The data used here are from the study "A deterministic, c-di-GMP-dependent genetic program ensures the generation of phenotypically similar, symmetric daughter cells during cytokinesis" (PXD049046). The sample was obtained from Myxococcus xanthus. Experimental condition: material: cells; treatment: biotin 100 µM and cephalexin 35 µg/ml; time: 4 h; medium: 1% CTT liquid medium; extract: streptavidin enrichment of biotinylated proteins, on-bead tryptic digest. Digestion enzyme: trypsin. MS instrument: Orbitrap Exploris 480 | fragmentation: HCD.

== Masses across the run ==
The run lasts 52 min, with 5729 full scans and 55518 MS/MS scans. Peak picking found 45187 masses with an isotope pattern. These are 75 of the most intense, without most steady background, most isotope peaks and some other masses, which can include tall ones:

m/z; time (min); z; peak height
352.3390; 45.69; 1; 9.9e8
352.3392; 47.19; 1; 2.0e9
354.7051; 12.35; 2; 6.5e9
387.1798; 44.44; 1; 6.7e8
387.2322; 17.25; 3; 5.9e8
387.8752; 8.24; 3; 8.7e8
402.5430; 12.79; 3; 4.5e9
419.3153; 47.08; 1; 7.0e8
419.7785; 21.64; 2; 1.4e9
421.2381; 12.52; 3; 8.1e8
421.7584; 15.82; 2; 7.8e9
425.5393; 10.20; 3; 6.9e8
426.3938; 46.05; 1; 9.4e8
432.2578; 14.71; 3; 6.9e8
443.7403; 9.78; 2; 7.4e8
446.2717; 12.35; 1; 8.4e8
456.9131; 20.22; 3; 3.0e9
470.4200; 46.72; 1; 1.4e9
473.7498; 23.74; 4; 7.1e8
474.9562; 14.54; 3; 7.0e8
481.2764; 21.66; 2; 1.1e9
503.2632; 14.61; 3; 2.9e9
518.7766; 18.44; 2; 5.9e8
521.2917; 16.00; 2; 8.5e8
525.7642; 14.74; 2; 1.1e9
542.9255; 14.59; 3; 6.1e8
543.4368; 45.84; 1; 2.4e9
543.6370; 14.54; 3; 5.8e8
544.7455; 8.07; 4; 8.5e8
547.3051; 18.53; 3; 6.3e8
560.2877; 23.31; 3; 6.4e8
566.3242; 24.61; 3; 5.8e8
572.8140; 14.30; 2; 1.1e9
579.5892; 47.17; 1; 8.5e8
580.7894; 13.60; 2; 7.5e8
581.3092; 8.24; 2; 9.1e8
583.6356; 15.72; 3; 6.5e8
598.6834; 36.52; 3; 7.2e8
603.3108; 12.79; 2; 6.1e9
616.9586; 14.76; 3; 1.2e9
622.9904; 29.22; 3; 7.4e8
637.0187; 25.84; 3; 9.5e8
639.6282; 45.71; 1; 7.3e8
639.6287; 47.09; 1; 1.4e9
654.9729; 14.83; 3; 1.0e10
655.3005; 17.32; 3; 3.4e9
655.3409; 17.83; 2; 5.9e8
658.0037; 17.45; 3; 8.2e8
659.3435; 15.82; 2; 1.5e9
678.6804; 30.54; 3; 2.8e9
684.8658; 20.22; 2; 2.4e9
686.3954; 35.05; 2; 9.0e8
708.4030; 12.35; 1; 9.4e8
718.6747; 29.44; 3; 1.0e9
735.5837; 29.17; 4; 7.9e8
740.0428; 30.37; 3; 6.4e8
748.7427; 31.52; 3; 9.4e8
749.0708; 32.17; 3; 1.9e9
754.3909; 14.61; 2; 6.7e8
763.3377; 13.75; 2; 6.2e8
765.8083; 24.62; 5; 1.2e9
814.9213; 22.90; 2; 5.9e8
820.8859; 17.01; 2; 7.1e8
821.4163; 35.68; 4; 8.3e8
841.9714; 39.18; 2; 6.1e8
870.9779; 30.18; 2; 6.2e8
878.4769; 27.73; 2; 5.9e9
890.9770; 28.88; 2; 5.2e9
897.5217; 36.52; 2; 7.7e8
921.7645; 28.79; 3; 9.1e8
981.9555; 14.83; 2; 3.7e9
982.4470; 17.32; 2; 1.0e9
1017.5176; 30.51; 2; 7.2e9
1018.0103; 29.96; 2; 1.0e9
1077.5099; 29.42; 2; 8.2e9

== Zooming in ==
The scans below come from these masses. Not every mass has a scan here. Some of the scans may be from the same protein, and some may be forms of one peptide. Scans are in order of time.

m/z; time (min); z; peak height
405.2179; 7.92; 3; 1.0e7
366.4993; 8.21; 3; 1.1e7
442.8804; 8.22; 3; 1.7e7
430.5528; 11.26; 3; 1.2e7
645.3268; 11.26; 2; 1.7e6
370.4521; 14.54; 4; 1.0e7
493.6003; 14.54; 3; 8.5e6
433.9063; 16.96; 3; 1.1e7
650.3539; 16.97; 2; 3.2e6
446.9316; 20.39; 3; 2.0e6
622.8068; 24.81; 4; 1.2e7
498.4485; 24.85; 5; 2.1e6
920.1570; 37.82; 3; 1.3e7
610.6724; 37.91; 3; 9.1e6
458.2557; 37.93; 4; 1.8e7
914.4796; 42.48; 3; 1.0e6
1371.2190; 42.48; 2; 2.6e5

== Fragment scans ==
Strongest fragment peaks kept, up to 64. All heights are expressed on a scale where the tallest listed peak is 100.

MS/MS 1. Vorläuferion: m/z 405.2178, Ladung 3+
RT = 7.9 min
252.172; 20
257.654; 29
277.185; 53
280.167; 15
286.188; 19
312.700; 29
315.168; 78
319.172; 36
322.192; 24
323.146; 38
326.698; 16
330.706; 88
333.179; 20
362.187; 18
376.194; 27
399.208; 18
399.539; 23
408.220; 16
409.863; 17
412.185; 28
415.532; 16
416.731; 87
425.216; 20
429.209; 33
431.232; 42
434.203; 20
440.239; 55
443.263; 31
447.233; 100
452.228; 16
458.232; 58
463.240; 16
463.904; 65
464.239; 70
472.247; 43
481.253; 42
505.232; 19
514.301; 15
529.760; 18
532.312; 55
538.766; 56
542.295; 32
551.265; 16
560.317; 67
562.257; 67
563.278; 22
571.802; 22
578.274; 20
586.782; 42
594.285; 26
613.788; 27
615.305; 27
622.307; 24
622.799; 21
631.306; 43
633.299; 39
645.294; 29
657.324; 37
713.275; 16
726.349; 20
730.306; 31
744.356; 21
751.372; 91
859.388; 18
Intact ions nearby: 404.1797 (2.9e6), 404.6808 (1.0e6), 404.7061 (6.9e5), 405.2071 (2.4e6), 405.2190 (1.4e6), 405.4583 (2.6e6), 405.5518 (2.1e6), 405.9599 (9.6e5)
Fragment matches: 319.17: y3, 326.70: b7^2+, 399.21: precursor-H2O^3+, 399.54: precursor-NH3^3+, 434.20: y4, 505.23: y5, 562.26: y6, 633.30: y7
Best match: GRKPAAAGADGSR (prob. 0.90)
From: Vegetative protein (vegA, P07935)

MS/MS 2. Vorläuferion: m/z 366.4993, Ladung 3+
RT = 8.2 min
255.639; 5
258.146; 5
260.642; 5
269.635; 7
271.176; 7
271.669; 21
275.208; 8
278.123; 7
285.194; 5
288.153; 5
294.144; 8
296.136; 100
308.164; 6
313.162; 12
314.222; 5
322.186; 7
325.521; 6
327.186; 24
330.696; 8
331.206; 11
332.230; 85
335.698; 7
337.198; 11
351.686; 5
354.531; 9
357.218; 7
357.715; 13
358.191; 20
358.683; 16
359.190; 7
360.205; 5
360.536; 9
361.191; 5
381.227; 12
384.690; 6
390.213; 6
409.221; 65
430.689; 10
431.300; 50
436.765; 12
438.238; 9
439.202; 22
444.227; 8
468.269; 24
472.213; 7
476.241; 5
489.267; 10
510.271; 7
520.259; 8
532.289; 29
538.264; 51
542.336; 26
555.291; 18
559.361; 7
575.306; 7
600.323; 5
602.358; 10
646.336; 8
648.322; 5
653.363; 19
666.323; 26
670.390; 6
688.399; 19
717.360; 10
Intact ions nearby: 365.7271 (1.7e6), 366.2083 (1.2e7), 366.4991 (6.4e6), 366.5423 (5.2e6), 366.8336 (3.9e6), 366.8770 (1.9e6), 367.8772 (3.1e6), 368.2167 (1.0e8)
Fragment matches: 258.15: y2-NH3, 288.15: y4^2+, 359.19: y6^2+, 430.69: y7-NH3^2+, 438.24: y3, 439.20: y7^2+, 646.34: y5
Best match: GYC[Carbamidomethyl]AAHYQK (prob. 0.90)
From: Vegetative protein (vegA, P07935)

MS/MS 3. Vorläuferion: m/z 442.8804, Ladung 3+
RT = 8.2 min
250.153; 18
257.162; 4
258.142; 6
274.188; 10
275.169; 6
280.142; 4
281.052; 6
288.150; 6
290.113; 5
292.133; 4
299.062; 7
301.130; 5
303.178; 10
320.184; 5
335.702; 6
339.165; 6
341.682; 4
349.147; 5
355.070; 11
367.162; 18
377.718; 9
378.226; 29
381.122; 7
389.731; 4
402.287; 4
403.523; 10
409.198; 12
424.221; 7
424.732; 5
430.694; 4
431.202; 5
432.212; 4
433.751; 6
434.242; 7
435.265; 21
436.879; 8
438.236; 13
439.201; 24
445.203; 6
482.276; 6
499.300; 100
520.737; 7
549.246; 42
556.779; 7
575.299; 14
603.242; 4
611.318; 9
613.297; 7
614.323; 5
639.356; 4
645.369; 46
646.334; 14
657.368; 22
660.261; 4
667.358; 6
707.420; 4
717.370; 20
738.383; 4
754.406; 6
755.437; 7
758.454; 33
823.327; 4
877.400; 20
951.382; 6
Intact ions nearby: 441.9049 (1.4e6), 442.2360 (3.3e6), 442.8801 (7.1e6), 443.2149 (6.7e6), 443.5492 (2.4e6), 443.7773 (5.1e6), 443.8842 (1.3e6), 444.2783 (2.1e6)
Against scan 2, this peptide measures about 229.14 Da heavier. Recurring here: scan 2's y3, y4^2+, y5 and y7^2+.
Fragment matches: 257.16: y2-H2O, 258.14: y2-NH3, 275.17: y2, 280.14: internal AAH, 288.15: y4^2+, 381.12: internal GYC[Carbamidomethyl], 409.20: y10^3+, 430.69: y7-NH3^2+, 436.88: precursor-H2O^3+, 438.24: y3, 439.20: y7^2+, 445.20: b8^2+, 520.74: y8^2+, 549.25: y9^2+, 575.30: y4, 613.30: y10^2+, 646.33: y5, 717.37: y6, 877.40: y7
Best match: TKGYC[Carbamidomethyl]AAHYQK (prob. 0.99)
From: Vegetative protein (vegA, P07935)

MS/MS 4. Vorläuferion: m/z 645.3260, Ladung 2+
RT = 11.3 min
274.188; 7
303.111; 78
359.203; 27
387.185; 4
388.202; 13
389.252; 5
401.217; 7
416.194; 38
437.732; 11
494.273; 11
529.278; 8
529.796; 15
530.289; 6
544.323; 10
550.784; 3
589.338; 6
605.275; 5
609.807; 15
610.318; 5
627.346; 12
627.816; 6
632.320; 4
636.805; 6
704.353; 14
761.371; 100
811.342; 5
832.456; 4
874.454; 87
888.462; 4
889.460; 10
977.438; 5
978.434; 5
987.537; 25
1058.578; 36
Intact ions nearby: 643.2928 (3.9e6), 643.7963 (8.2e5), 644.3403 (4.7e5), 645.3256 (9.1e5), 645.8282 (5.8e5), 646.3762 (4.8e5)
Fragment matches: 303.11: b3, 359.20: y3, 388.20: a4, 416.19: b4, 437.73: y8^2+, 494.27: y9^2+, 529.28: b5, 529.80: y10^2+, 544.32: y5, 609.81: y11^2+, 636.81: precursor-NH3^2+, 704.35: y6, 761.37: y7, 874.45: y8, 987.54: y9, 1058.58: y10
Best match: AC[Carbamidomethyl]AIIGC[Carbamidomethyl]GKPSR (prob. 0.99)
From: Vegetative protein (vegA, P07935)

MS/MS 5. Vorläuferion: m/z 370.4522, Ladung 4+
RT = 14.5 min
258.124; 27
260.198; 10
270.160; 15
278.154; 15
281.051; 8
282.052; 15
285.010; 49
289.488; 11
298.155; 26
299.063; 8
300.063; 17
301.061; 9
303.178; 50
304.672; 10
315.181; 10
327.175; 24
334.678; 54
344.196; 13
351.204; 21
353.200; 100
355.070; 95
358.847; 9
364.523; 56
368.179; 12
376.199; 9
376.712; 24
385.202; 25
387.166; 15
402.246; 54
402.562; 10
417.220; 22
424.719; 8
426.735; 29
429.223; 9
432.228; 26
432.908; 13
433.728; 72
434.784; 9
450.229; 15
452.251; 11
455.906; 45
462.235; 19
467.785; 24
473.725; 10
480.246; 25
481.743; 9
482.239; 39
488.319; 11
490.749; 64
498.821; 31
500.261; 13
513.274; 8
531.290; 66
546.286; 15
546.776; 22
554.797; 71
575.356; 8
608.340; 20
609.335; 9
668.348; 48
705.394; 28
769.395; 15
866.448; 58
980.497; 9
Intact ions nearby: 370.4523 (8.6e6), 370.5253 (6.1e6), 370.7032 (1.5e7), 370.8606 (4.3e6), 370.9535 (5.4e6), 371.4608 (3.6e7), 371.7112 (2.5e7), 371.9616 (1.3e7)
Fragment matches: 258.12: internal AW, 289.49: y8^3+, 303.18: y3, 315.18: internal WK, 334.68: y6^2+, 353.20: b3-H2O, 376.20: y7-H2O^2+, 385.20: y7^2+, 402.25: y4, 424.72: y8-H2O^2+, 429.22: internal WKN, 432.23: y11^3+, 433.73: y8^2+, 455.91: y12^3+, 481.74: y9-H2O^2+, 482.24: y9-NH3^2+, 490.75: y9^2+, 500.26: internal AWKN, 513.27: y5-H2O, 531.29: y5, 546.29: y10-NH3^2+, 554.80: y10^2+, 668.35: y6, 769.40: y7, 866.45: y8, 980.50: y9
Best match: IAWKNPTHEVAGR (prob. 0.99)
From: Uncharacterized protein (MXAN_6198, Q1CZ44)
Probably co-isolated: QEFPKEFGK (3+), giving 351.20: y3, 480.25: y4, 608.34: y5, 705.39: y6

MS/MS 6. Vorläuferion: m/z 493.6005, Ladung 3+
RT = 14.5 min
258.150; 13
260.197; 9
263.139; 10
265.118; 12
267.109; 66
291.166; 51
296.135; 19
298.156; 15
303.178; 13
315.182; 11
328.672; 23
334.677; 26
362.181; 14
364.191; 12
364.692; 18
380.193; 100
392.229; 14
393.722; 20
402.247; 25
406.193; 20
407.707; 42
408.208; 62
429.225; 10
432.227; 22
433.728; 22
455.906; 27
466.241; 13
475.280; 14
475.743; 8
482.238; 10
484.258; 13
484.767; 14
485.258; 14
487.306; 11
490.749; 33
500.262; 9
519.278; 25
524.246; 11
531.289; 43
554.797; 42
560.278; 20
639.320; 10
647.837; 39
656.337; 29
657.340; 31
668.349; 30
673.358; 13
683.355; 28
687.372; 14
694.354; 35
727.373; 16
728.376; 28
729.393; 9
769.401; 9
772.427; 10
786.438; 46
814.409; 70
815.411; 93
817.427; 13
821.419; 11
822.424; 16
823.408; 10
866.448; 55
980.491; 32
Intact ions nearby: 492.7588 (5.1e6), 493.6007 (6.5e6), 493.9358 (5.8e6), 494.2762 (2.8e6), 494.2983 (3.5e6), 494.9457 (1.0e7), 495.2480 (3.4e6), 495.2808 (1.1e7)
Same neutral mass as scan 5, in a different charge state and at about the same time. Shared peaks include scan 5's y7, y8, y8^2+, y9, y9^2+, y10^2+, y11^3+ and y12^3+.
Fragment matches: 303.18: y3, 334.68: y6^2+, 402.25: y4, 429.23: internal WKN, 432.23: y11^3+, 433.73: y8^2+, 455.91: y12^3+, 466.24: b8-NH3^2+, 482.24: y9-NH3^2+, 490.75: y9^2+, 500.26: internal AWKN, 531.29: y5, 554.80: y10^2+, 639.32: y11-NH3^2+, 647.84: y11^2+, 668.35: y6, 683.36: y12^2+, 769.40: y7, 866.45: y8, 980.49: y9
Best match: IAWKNPTHEVAGR (prob. 0.99)
From: Uncharacterized protein (MXAN_6198, Q1CZ44)

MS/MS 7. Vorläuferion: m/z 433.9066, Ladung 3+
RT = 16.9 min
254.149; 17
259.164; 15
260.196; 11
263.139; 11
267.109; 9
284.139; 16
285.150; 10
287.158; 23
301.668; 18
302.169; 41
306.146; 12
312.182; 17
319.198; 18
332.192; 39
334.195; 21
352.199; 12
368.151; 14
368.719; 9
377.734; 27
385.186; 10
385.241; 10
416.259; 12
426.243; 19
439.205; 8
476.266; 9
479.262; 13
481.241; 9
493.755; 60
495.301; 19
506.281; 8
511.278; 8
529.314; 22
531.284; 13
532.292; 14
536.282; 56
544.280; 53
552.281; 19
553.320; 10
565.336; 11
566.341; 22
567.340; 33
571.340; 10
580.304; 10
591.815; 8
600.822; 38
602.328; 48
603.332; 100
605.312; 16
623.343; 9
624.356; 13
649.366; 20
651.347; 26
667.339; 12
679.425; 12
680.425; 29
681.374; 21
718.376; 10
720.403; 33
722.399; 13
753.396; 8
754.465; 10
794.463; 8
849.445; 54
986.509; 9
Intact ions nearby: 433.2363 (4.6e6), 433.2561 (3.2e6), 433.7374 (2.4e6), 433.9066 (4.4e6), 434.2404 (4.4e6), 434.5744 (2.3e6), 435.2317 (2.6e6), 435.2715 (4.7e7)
Fragment matches: 332.19: y3, 352.20: internal LTH, 479.26: y4, 481.24: internal LTHE, 493.76: y9^2+, 536.28: y5, 544.28: y10^2+, 580.30: b5, 591.82: y11-H2O^2+, 600.82: y11^2+, 649.37: y6, 651.35: b6, 720.40: y7, 849.45: y8, 986.51: y9
Best match: VLTHEALGFGQK (prob. 0.99)
From: Uncharacterized protein (MXAN_6198, Q1CZ44)

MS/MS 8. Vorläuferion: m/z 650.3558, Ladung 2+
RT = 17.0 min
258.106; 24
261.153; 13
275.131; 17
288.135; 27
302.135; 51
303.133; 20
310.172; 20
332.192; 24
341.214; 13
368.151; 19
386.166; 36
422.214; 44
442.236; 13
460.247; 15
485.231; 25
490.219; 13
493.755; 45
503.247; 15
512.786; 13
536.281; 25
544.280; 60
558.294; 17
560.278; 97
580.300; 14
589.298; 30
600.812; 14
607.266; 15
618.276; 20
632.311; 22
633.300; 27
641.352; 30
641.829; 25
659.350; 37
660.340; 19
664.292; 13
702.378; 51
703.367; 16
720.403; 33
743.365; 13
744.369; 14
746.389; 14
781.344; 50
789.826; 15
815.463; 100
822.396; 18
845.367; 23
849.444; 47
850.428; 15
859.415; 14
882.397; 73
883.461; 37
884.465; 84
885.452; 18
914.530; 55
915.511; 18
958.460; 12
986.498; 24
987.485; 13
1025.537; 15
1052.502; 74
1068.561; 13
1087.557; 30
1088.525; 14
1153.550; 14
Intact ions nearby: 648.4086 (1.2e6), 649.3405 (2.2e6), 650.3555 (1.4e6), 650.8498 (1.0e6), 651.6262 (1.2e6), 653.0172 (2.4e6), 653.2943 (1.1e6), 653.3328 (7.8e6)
Same neutral mass as scan 7, at another charge and at about the same time. The peaks in common include scan 7's b5, y3, y5, y7, y8, y9, y9^2+ and y10^2+.
Fragment matches: 332.19: y3, 493.76: y9^2+, 536.28: y5, 544.28: y10^2+, 580.30: b5, 641.35: precursor-H2O^2+, 703.37: y7-NH3, 720.40: y7, 849.44: y8, 986.50: y9, 1025.54: b10, 1087.56: y10
Best match: VLTHEALGFGQK (prob. 0.99)
From: Uncharacterized protein (MXAN_6198, Q1CZ44)

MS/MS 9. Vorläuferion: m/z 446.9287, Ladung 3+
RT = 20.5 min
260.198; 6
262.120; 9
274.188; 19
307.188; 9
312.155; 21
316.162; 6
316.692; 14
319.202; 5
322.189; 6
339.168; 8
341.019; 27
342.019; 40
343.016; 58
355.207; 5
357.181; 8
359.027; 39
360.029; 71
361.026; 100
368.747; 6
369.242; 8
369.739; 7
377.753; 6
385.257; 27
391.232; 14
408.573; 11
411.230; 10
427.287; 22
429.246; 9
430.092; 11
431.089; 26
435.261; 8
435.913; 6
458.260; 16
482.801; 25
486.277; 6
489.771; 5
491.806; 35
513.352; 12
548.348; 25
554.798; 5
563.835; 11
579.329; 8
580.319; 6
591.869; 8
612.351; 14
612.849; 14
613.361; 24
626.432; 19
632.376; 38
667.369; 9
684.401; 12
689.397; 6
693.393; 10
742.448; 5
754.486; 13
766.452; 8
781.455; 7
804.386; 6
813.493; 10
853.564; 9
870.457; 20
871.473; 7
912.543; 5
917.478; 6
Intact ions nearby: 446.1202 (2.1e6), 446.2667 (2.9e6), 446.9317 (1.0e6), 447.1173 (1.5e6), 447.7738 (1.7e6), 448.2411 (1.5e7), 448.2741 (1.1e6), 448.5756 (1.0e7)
Fragment matches: 339.17: b3-H2O, 357.18: b3, 369.24: y6-NH3^2+, 377.75: y6^2+, 385.26: y3, 427.29: y7^2+, 482.80: y8-H2O^2+, 491.81: y8^2+, 513.35: y4, 548.35: y9^2+, 626.43: y5, 754.49: y6, 853.56: y7
Best match: NEIEVQLKPLR (prob. 0.99)
From: Vegetative protein (vegA, P07935)

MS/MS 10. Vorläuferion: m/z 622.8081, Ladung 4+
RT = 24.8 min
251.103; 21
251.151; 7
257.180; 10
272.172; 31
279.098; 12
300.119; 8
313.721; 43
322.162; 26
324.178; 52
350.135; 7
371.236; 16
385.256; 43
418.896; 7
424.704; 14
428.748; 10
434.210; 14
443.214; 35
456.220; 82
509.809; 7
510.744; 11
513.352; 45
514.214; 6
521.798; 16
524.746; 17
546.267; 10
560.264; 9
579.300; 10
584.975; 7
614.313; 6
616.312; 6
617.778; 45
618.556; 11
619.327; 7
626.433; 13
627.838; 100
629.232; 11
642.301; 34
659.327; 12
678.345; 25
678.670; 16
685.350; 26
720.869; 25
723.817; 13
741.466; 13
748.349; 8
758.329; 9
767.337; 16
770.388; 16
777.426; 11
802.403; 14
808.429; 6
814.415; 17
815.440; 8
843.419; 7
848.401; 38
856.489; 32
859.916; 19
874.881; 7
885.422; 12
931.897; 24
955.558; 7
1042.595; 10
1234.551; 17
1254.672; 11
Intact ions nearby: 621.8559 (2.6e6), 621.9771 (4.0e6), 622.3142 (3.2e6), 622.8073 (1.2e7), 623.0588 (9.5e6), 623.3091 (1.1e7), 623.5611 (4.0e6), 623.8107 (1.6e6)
Fragment matches: 251.10: internal DY-CO, 257.18: y4^2+, 272.17: y2, 279.10: internal DY, 300.12: internal PSD, 313.72: y5^2+, 350.14: internal DYA, 371.24: y6^2+, 385.26: y3, 418.90: y11^3+, 428.75: y7^2+, 434.21: b7-H2O^2+, 443.21: b7^2+, 456.22: b4, 513.35: y4, 514.21: internal PDSVD, 521.80: y9^2+, 524.75: b8^2+, 560.26: b9^2+, 616.31: y16^3+, 617.78: b10^2+, 618.56: precursor-NH3^4+, 619.33: y11-NH3^2+, 626.43: y5, 627.84: y11^2+, 642.30: b5, 678.35: y17^3+, 685.35: y12^2+, 720.87: y13^2+, 723.82: b12^2+, 741.47: y6, 758.33: b13-H2O^2+, 767.34: b13^2+, 770.39: b6, 802.40: y14^2+, 856.49: y7, 859.92: y15^2+, 885.42: b7, 931.90: b16^2+, 955.56: y8, 1042.60: y9, 1234.55: b10, 1254.67: y11
Best match: RPSDWKDYADPDSVDDIKLPR (prob. 0.99)
From: Vegetative protein (vegA, P07935)

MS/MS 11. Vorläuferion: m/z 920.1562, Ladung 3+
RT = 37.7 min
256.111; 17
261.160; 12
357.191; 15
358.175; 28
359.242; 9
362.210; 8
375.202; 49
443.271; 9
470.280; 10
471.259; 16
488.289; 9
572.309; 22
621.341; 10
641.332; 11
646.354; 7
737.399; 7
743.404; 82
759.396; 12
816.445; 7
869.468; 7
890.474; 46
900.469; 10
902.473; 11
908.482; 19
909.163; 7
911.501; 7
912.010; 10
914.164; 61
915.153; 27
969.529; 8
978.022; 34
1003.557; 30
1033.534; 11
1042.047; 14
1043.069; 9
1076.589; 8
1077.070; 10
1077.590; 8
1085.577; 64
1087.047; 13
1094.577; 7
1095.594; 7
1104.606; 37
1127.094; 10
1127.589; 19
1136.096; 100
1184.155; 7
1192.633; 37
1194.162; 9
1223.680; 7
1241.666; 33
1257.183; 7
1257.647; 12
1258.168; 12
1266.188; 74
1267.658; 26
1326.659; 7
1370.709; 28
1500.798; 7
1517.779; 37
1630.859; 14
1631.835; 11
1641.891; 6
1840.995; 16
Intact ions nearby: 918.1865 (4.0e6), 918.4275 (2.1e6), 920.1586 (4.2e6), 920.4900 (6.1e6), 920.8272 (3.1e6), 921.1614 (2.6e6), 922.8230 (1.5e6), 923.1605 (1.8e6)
Fragment matches: 261.16: internal FL, 357.19: b3-H2O, 358.18: b3-NH3, 359.24: y3, 362.21: internal FLT, 375.20: b3, 470.28: b4-H2O, 471.26: b4-NH3, 488.29: b4, 572.31: b5-NH3, 621.34: y11^2+, 646.35: y6, 737.40: internal PLLFEH, 743.40: y7, 759.40: y13^2+, 890.47: y8, 914.16: precursor-H2O^3+, 978.02: y17^2+, 1003.56: y9, 1033.53: y18-NH3^2+, 1042.05: y18^2+, 1085.58: y19^2+, 1104.61: y10, 1127.09: b20-H2O^2+, 1127.59: b20-NH3^2+, 1136.10: b20^2+, 1192.63: y21^2+, 1223.68: b11-H2O, 1257.65: y22-NH3^2+, 1370.71: y12, 1630.86: y14, 1841.00: y16
Best match: QVFLTSQNPLLFEHTLFPSAEALR (prob. 0.99)
From: Uncharacterized protein (MXAN_6198, Q1CZ44)

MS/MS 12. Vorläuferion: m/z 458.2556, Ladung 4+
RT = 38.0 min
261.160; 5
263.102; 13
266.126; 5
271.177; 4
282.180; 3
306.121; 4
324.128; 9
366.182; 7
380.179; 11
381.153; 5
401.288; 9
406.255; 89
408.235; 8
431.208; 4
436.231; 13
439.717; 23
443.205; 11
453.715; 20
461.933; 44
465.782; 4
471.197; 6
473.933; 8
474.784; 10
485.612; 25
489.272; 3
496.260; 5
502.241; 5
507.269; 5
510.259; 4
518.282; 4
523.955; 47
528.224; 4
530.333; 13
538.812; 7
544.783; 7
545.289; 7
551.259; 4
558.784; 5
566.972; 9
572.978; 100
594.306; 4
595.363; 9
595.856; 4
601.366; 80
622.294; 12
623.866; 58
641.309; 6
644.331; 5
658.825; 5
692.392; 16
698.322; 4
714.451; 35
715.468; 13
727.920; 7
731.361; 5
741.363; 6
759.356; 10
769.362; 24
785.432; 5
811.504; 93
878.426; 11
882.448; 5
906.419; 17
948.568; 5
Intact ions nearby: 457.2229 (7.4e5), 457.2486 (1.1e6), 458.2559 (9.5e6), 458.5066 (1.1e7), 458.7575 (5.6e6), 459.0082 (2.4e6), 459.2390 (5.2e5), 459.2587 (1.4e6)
Fragment matches: 261.16: b2, 263.10: internal FD, 266.13: internal AHG, 271.18: y2-NH3, 282.18: internal PLA, 324.13: internal DAH, 381.15: internal DAHG, 401.29: y3, 406.26: y7^2+, 461.93: y13^3+, 465.78: y8-H2O^2+, 471.20: internal FDAH, 474.78: y8^2+, 485.61: y14^3+, 510.26: b10^2+, 523.96: y15^3+, 530.33: y4, 538.81: y10^2+, 558.78: b11^2+, 572.98: y16^3+, 595.36: y11^2+, 601.37: y5, 623.87: y12^2+, 641.31: b6, 692.39: y13^2+, 714.45: y6, 727.92: y14^2+, 785.43: y15^2+, 811.50: y7, 882.45: b9, 948.57: y8
Best match: LFDAHGLGAHPLAELLR (prob. 0.99)
From: Uncharacterized protein (MXAN_6198, Q1CZ44)

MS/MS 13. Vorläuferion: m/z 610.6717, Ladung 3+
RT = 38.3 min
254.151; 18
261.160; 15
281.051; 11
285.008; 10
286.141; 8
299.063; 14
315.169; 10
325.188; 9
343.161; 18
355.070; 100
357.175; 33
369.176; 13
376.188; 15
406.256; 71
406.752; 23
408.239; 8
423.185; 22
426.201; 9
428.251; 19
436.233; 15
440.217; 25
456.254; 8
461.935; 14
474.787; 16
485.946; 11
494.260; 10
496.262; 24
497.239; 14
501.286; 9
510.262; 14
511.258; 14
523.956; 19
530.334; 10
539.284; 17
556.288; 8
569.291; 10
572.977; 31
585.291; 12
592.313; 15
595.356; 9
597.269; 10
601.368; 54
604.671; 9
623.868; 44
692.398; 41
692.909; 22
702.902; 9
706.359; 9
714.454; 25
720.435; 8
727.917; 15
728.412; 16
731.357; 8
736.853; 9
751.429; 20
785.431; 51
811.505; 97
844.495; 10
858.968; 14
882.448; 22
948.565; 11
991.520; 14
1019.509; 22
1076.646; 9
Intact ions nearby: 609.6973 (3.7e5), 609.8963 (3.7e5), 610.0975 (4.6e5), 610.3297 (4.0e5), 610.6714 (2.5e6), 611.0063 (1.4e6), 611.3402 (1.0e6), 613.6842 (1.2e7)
The same neutral mass as scan 12, at another charge and at about the same time. Shared peaks include that scan's y8^2+, y11^2+, y12^2+, y13^2+, y14^2+, y15^2+, y15^3+ and y16^3+.
Fragment matches: 261.16: b2, 376.19: b3, 406.26: y7^2+, 474.79: y8^2+, 510.26: b10^2+, 523.96: y15^3+, 530.33: y4, 572.98: y16^3+, 595.36: y11^2+, 601.37: y5, 604.67: precursor-H2O^3+, 623.87: y12^2+, 692.40: y13^2+, 706.36: b14-H2O^2+, 714.45: y6, 727.92: y14^2+, 728.41: y14^2+ 13C, 785.43: y15^2+, 811.51: y7, 858.97: y16^2+, 882.45: b9, 948.57: y8, 991.52: a10, 1019.51: b10
Best match: LFDAHGLGAHPLAELLR (prob. 0.99)
From: Uncharacterized protein (MXAN_6198, Q1CZ44)

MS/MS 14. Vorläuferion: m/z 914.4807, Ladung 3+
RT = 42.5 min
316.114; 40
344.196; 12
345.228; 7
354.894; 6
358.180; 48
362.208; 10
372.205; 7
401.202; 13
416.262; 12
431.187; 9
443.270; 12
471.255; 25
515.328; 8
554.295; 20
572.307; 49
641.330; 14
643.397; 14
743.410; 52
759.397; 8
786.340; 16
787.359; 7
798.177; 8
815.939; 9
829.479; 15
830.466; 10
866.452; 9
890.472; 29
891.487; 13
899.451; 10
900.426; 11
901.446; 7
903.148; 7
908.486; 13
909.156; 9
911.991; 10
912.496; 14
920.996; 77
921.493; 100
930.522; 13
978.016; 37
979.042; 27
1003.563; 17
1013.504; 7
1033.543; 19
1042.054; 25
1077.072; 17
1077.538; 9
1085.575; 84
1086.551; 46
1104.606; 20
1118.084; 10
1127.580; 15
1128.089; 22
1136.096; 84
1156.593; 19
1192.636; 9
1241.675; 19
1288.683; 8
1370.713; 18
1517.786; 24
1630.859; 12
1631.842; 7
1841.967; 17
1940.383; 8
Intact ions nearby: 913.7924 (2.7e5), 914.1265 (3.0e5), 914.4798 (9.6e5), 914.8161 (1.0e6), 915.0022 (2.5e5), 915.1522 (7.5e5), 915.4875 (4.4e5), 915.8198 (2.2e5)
Against scan 11, this peptide measures about 17.03 Da lighter. Recurring here: that scan's y10, y12, y13^2+, y14, y17^2+, y18^2+, y19^2+ and y21^2+. Moved by the same mass, divided by the ion's charge: that scan's b3 to 358.18, b4 to 471.26, b20^2+ to 1127.58.
Fragment matches: 344.20: internal FLT-H2O, 358.18: b3, 362.21: internal FLT, 372.21: y7^2+, 431.19: internal TSQN, 471.26: b4, 554.30: b5-H2O, 572.31: b5, 641.33: b6-H2O, 743.41: y7, 759.40: y13^2+, 815.94: y14^2+, 890.47: y8, 901.45: b8, 908.49: precursor-H2O^3+, 911.99: y16-H2O^2+, 912.50: y16-NH3^2+, 921.00: y16^2+, 921.49: y16^2+ 13C, 978.02: y17^2+, 1003.56: y9, 1033.54: y18-NH3^2+, 1042.05: y18^2+, 1077.07: y19-NH3^2+, 1085.58: y19^2+, 1104.61: y10, 1127.58: b20^2+, 1128.09: b20^2+ 13C, 1136.10: y20^2+, 1192.64: y21^2+, 1241.68: y11, 1370.71: y12, 1517.79: y13, 1630.86: y14
Best match: [Gln->pyro-Glu]-QVFLTSQNPLLFEHTLFPSAEALR (prob. 0.99)
From: Uncharacterized protein (MXAN_6198, Q1CZ44)

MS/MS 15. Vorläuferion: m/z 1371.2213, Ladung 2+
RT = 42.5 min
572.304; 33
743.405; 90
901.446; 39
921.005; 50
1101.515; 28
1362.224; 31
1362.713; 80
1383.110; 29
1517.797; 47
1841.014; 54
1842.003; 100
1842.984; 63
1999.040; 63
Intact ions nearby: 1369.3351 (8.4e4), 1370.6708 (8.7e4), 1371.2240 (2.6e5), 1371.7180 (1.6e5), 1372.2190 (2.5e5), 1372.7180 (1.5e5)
Same neutral mass as scan 14, at another charge and at about the same time. Recurring here: scan 14's b5, b8, y7, y13 and y16^2+.
Fragment matches: 572.30: b5, 743.41: y7, 901.45: b8, 921.01: y16^2+, 1362.22: precursor-H2O^2+, 1362.71: precursor-NH3^2+, 1517.80: y13, 1841.01: y16, 1842.00: y16 13C, 1999.04: b17
Best match: [Gln->pyro-Glu]-QVFLTSQNPLLFEHTLFPSAEALR (prob. 0.60)
From: Uncharacterized protein (MXAN_6198, Q1CZ44), if the peptide is right

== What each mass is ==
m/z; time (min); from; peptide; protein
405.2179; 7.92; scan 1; GRKPAAAGADGSR; vegA
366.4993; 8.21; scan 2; GYC[Carbamidomethyl]AAHYQK; vegA
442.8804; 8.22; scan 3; TKGYC[Carbamidomethyl]AAHYQK; vegA
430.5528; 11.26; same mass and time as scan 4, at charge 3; AC[Carbamidomethyl]AIIGC[Carbamidomethyl]GKPSR; vegA
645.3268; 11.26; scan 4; AC[Carbamidomethyl]AIIGC[Carbamidomethyl]GKPSR; vegA
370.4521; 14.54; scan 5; IAWKNPTHEVAGR; Uncharacterized protein (Q1CZ44)
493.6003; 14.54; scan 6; IAWKNPTHEVAGR; Uncharacterized protein (Q1CZ44)
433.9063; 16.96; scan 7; VLTHEALGFGQK; Uncharacterized protein (Q1CZ44)
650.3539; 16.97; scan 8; VLTHEALGFGQK; Uncharacterized protein (Q1CZ44)
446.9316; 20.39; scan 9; NEIEVQLKPLR; vegA
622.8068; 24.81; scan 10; RPSDWKDYADPDSVDDIKLPR; vegA
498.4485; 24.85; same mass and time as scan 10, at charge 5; RPSDWKDYADPDSVDDIKLPR; vegA
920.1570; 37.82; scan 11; QVFLTSQNPLLFEHTLFPSAEALR; Uncharacterized protein (Q1CZ44)
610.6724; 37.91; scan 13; LFDAHGLGAHPLAELLR; Uncharacterized protein (Q1CZ44)
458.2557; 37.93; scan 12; LFDAHGLGAHPLAELLR; Uncharacterized protein (Q1CZ44)
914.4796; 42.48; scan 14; [Gln->pyro-Glu]-QVFLTSQNPLLFEHTLFPSAEALR; Uncharacterized protein (Q1CZ44)
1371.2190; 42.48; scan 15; [Gln->pyro-Glu]-QVFLTSQNPLLFEHTLFPSAEALR (uncertain); Uncharacterized protein (Q1CZ44), if the peptide is right

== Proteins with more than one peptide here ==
- Scans 1, 2, 3, 4, 9 and 10: 6 peptides of Vegetative protein (vegA, P07935). These scans cover residues 13-23, 95-130 and 140-160 of its 178 residues.
- Scans 5, 6, 7, 8, 11, 12, 13 and 14: 4 peptides of Uncharacterized protein (MXAN_6198, Q1CZ44). These scans cover residues 345-356, 397-420 and 437-466 of its 471 residues. Scan 15 may belong here too.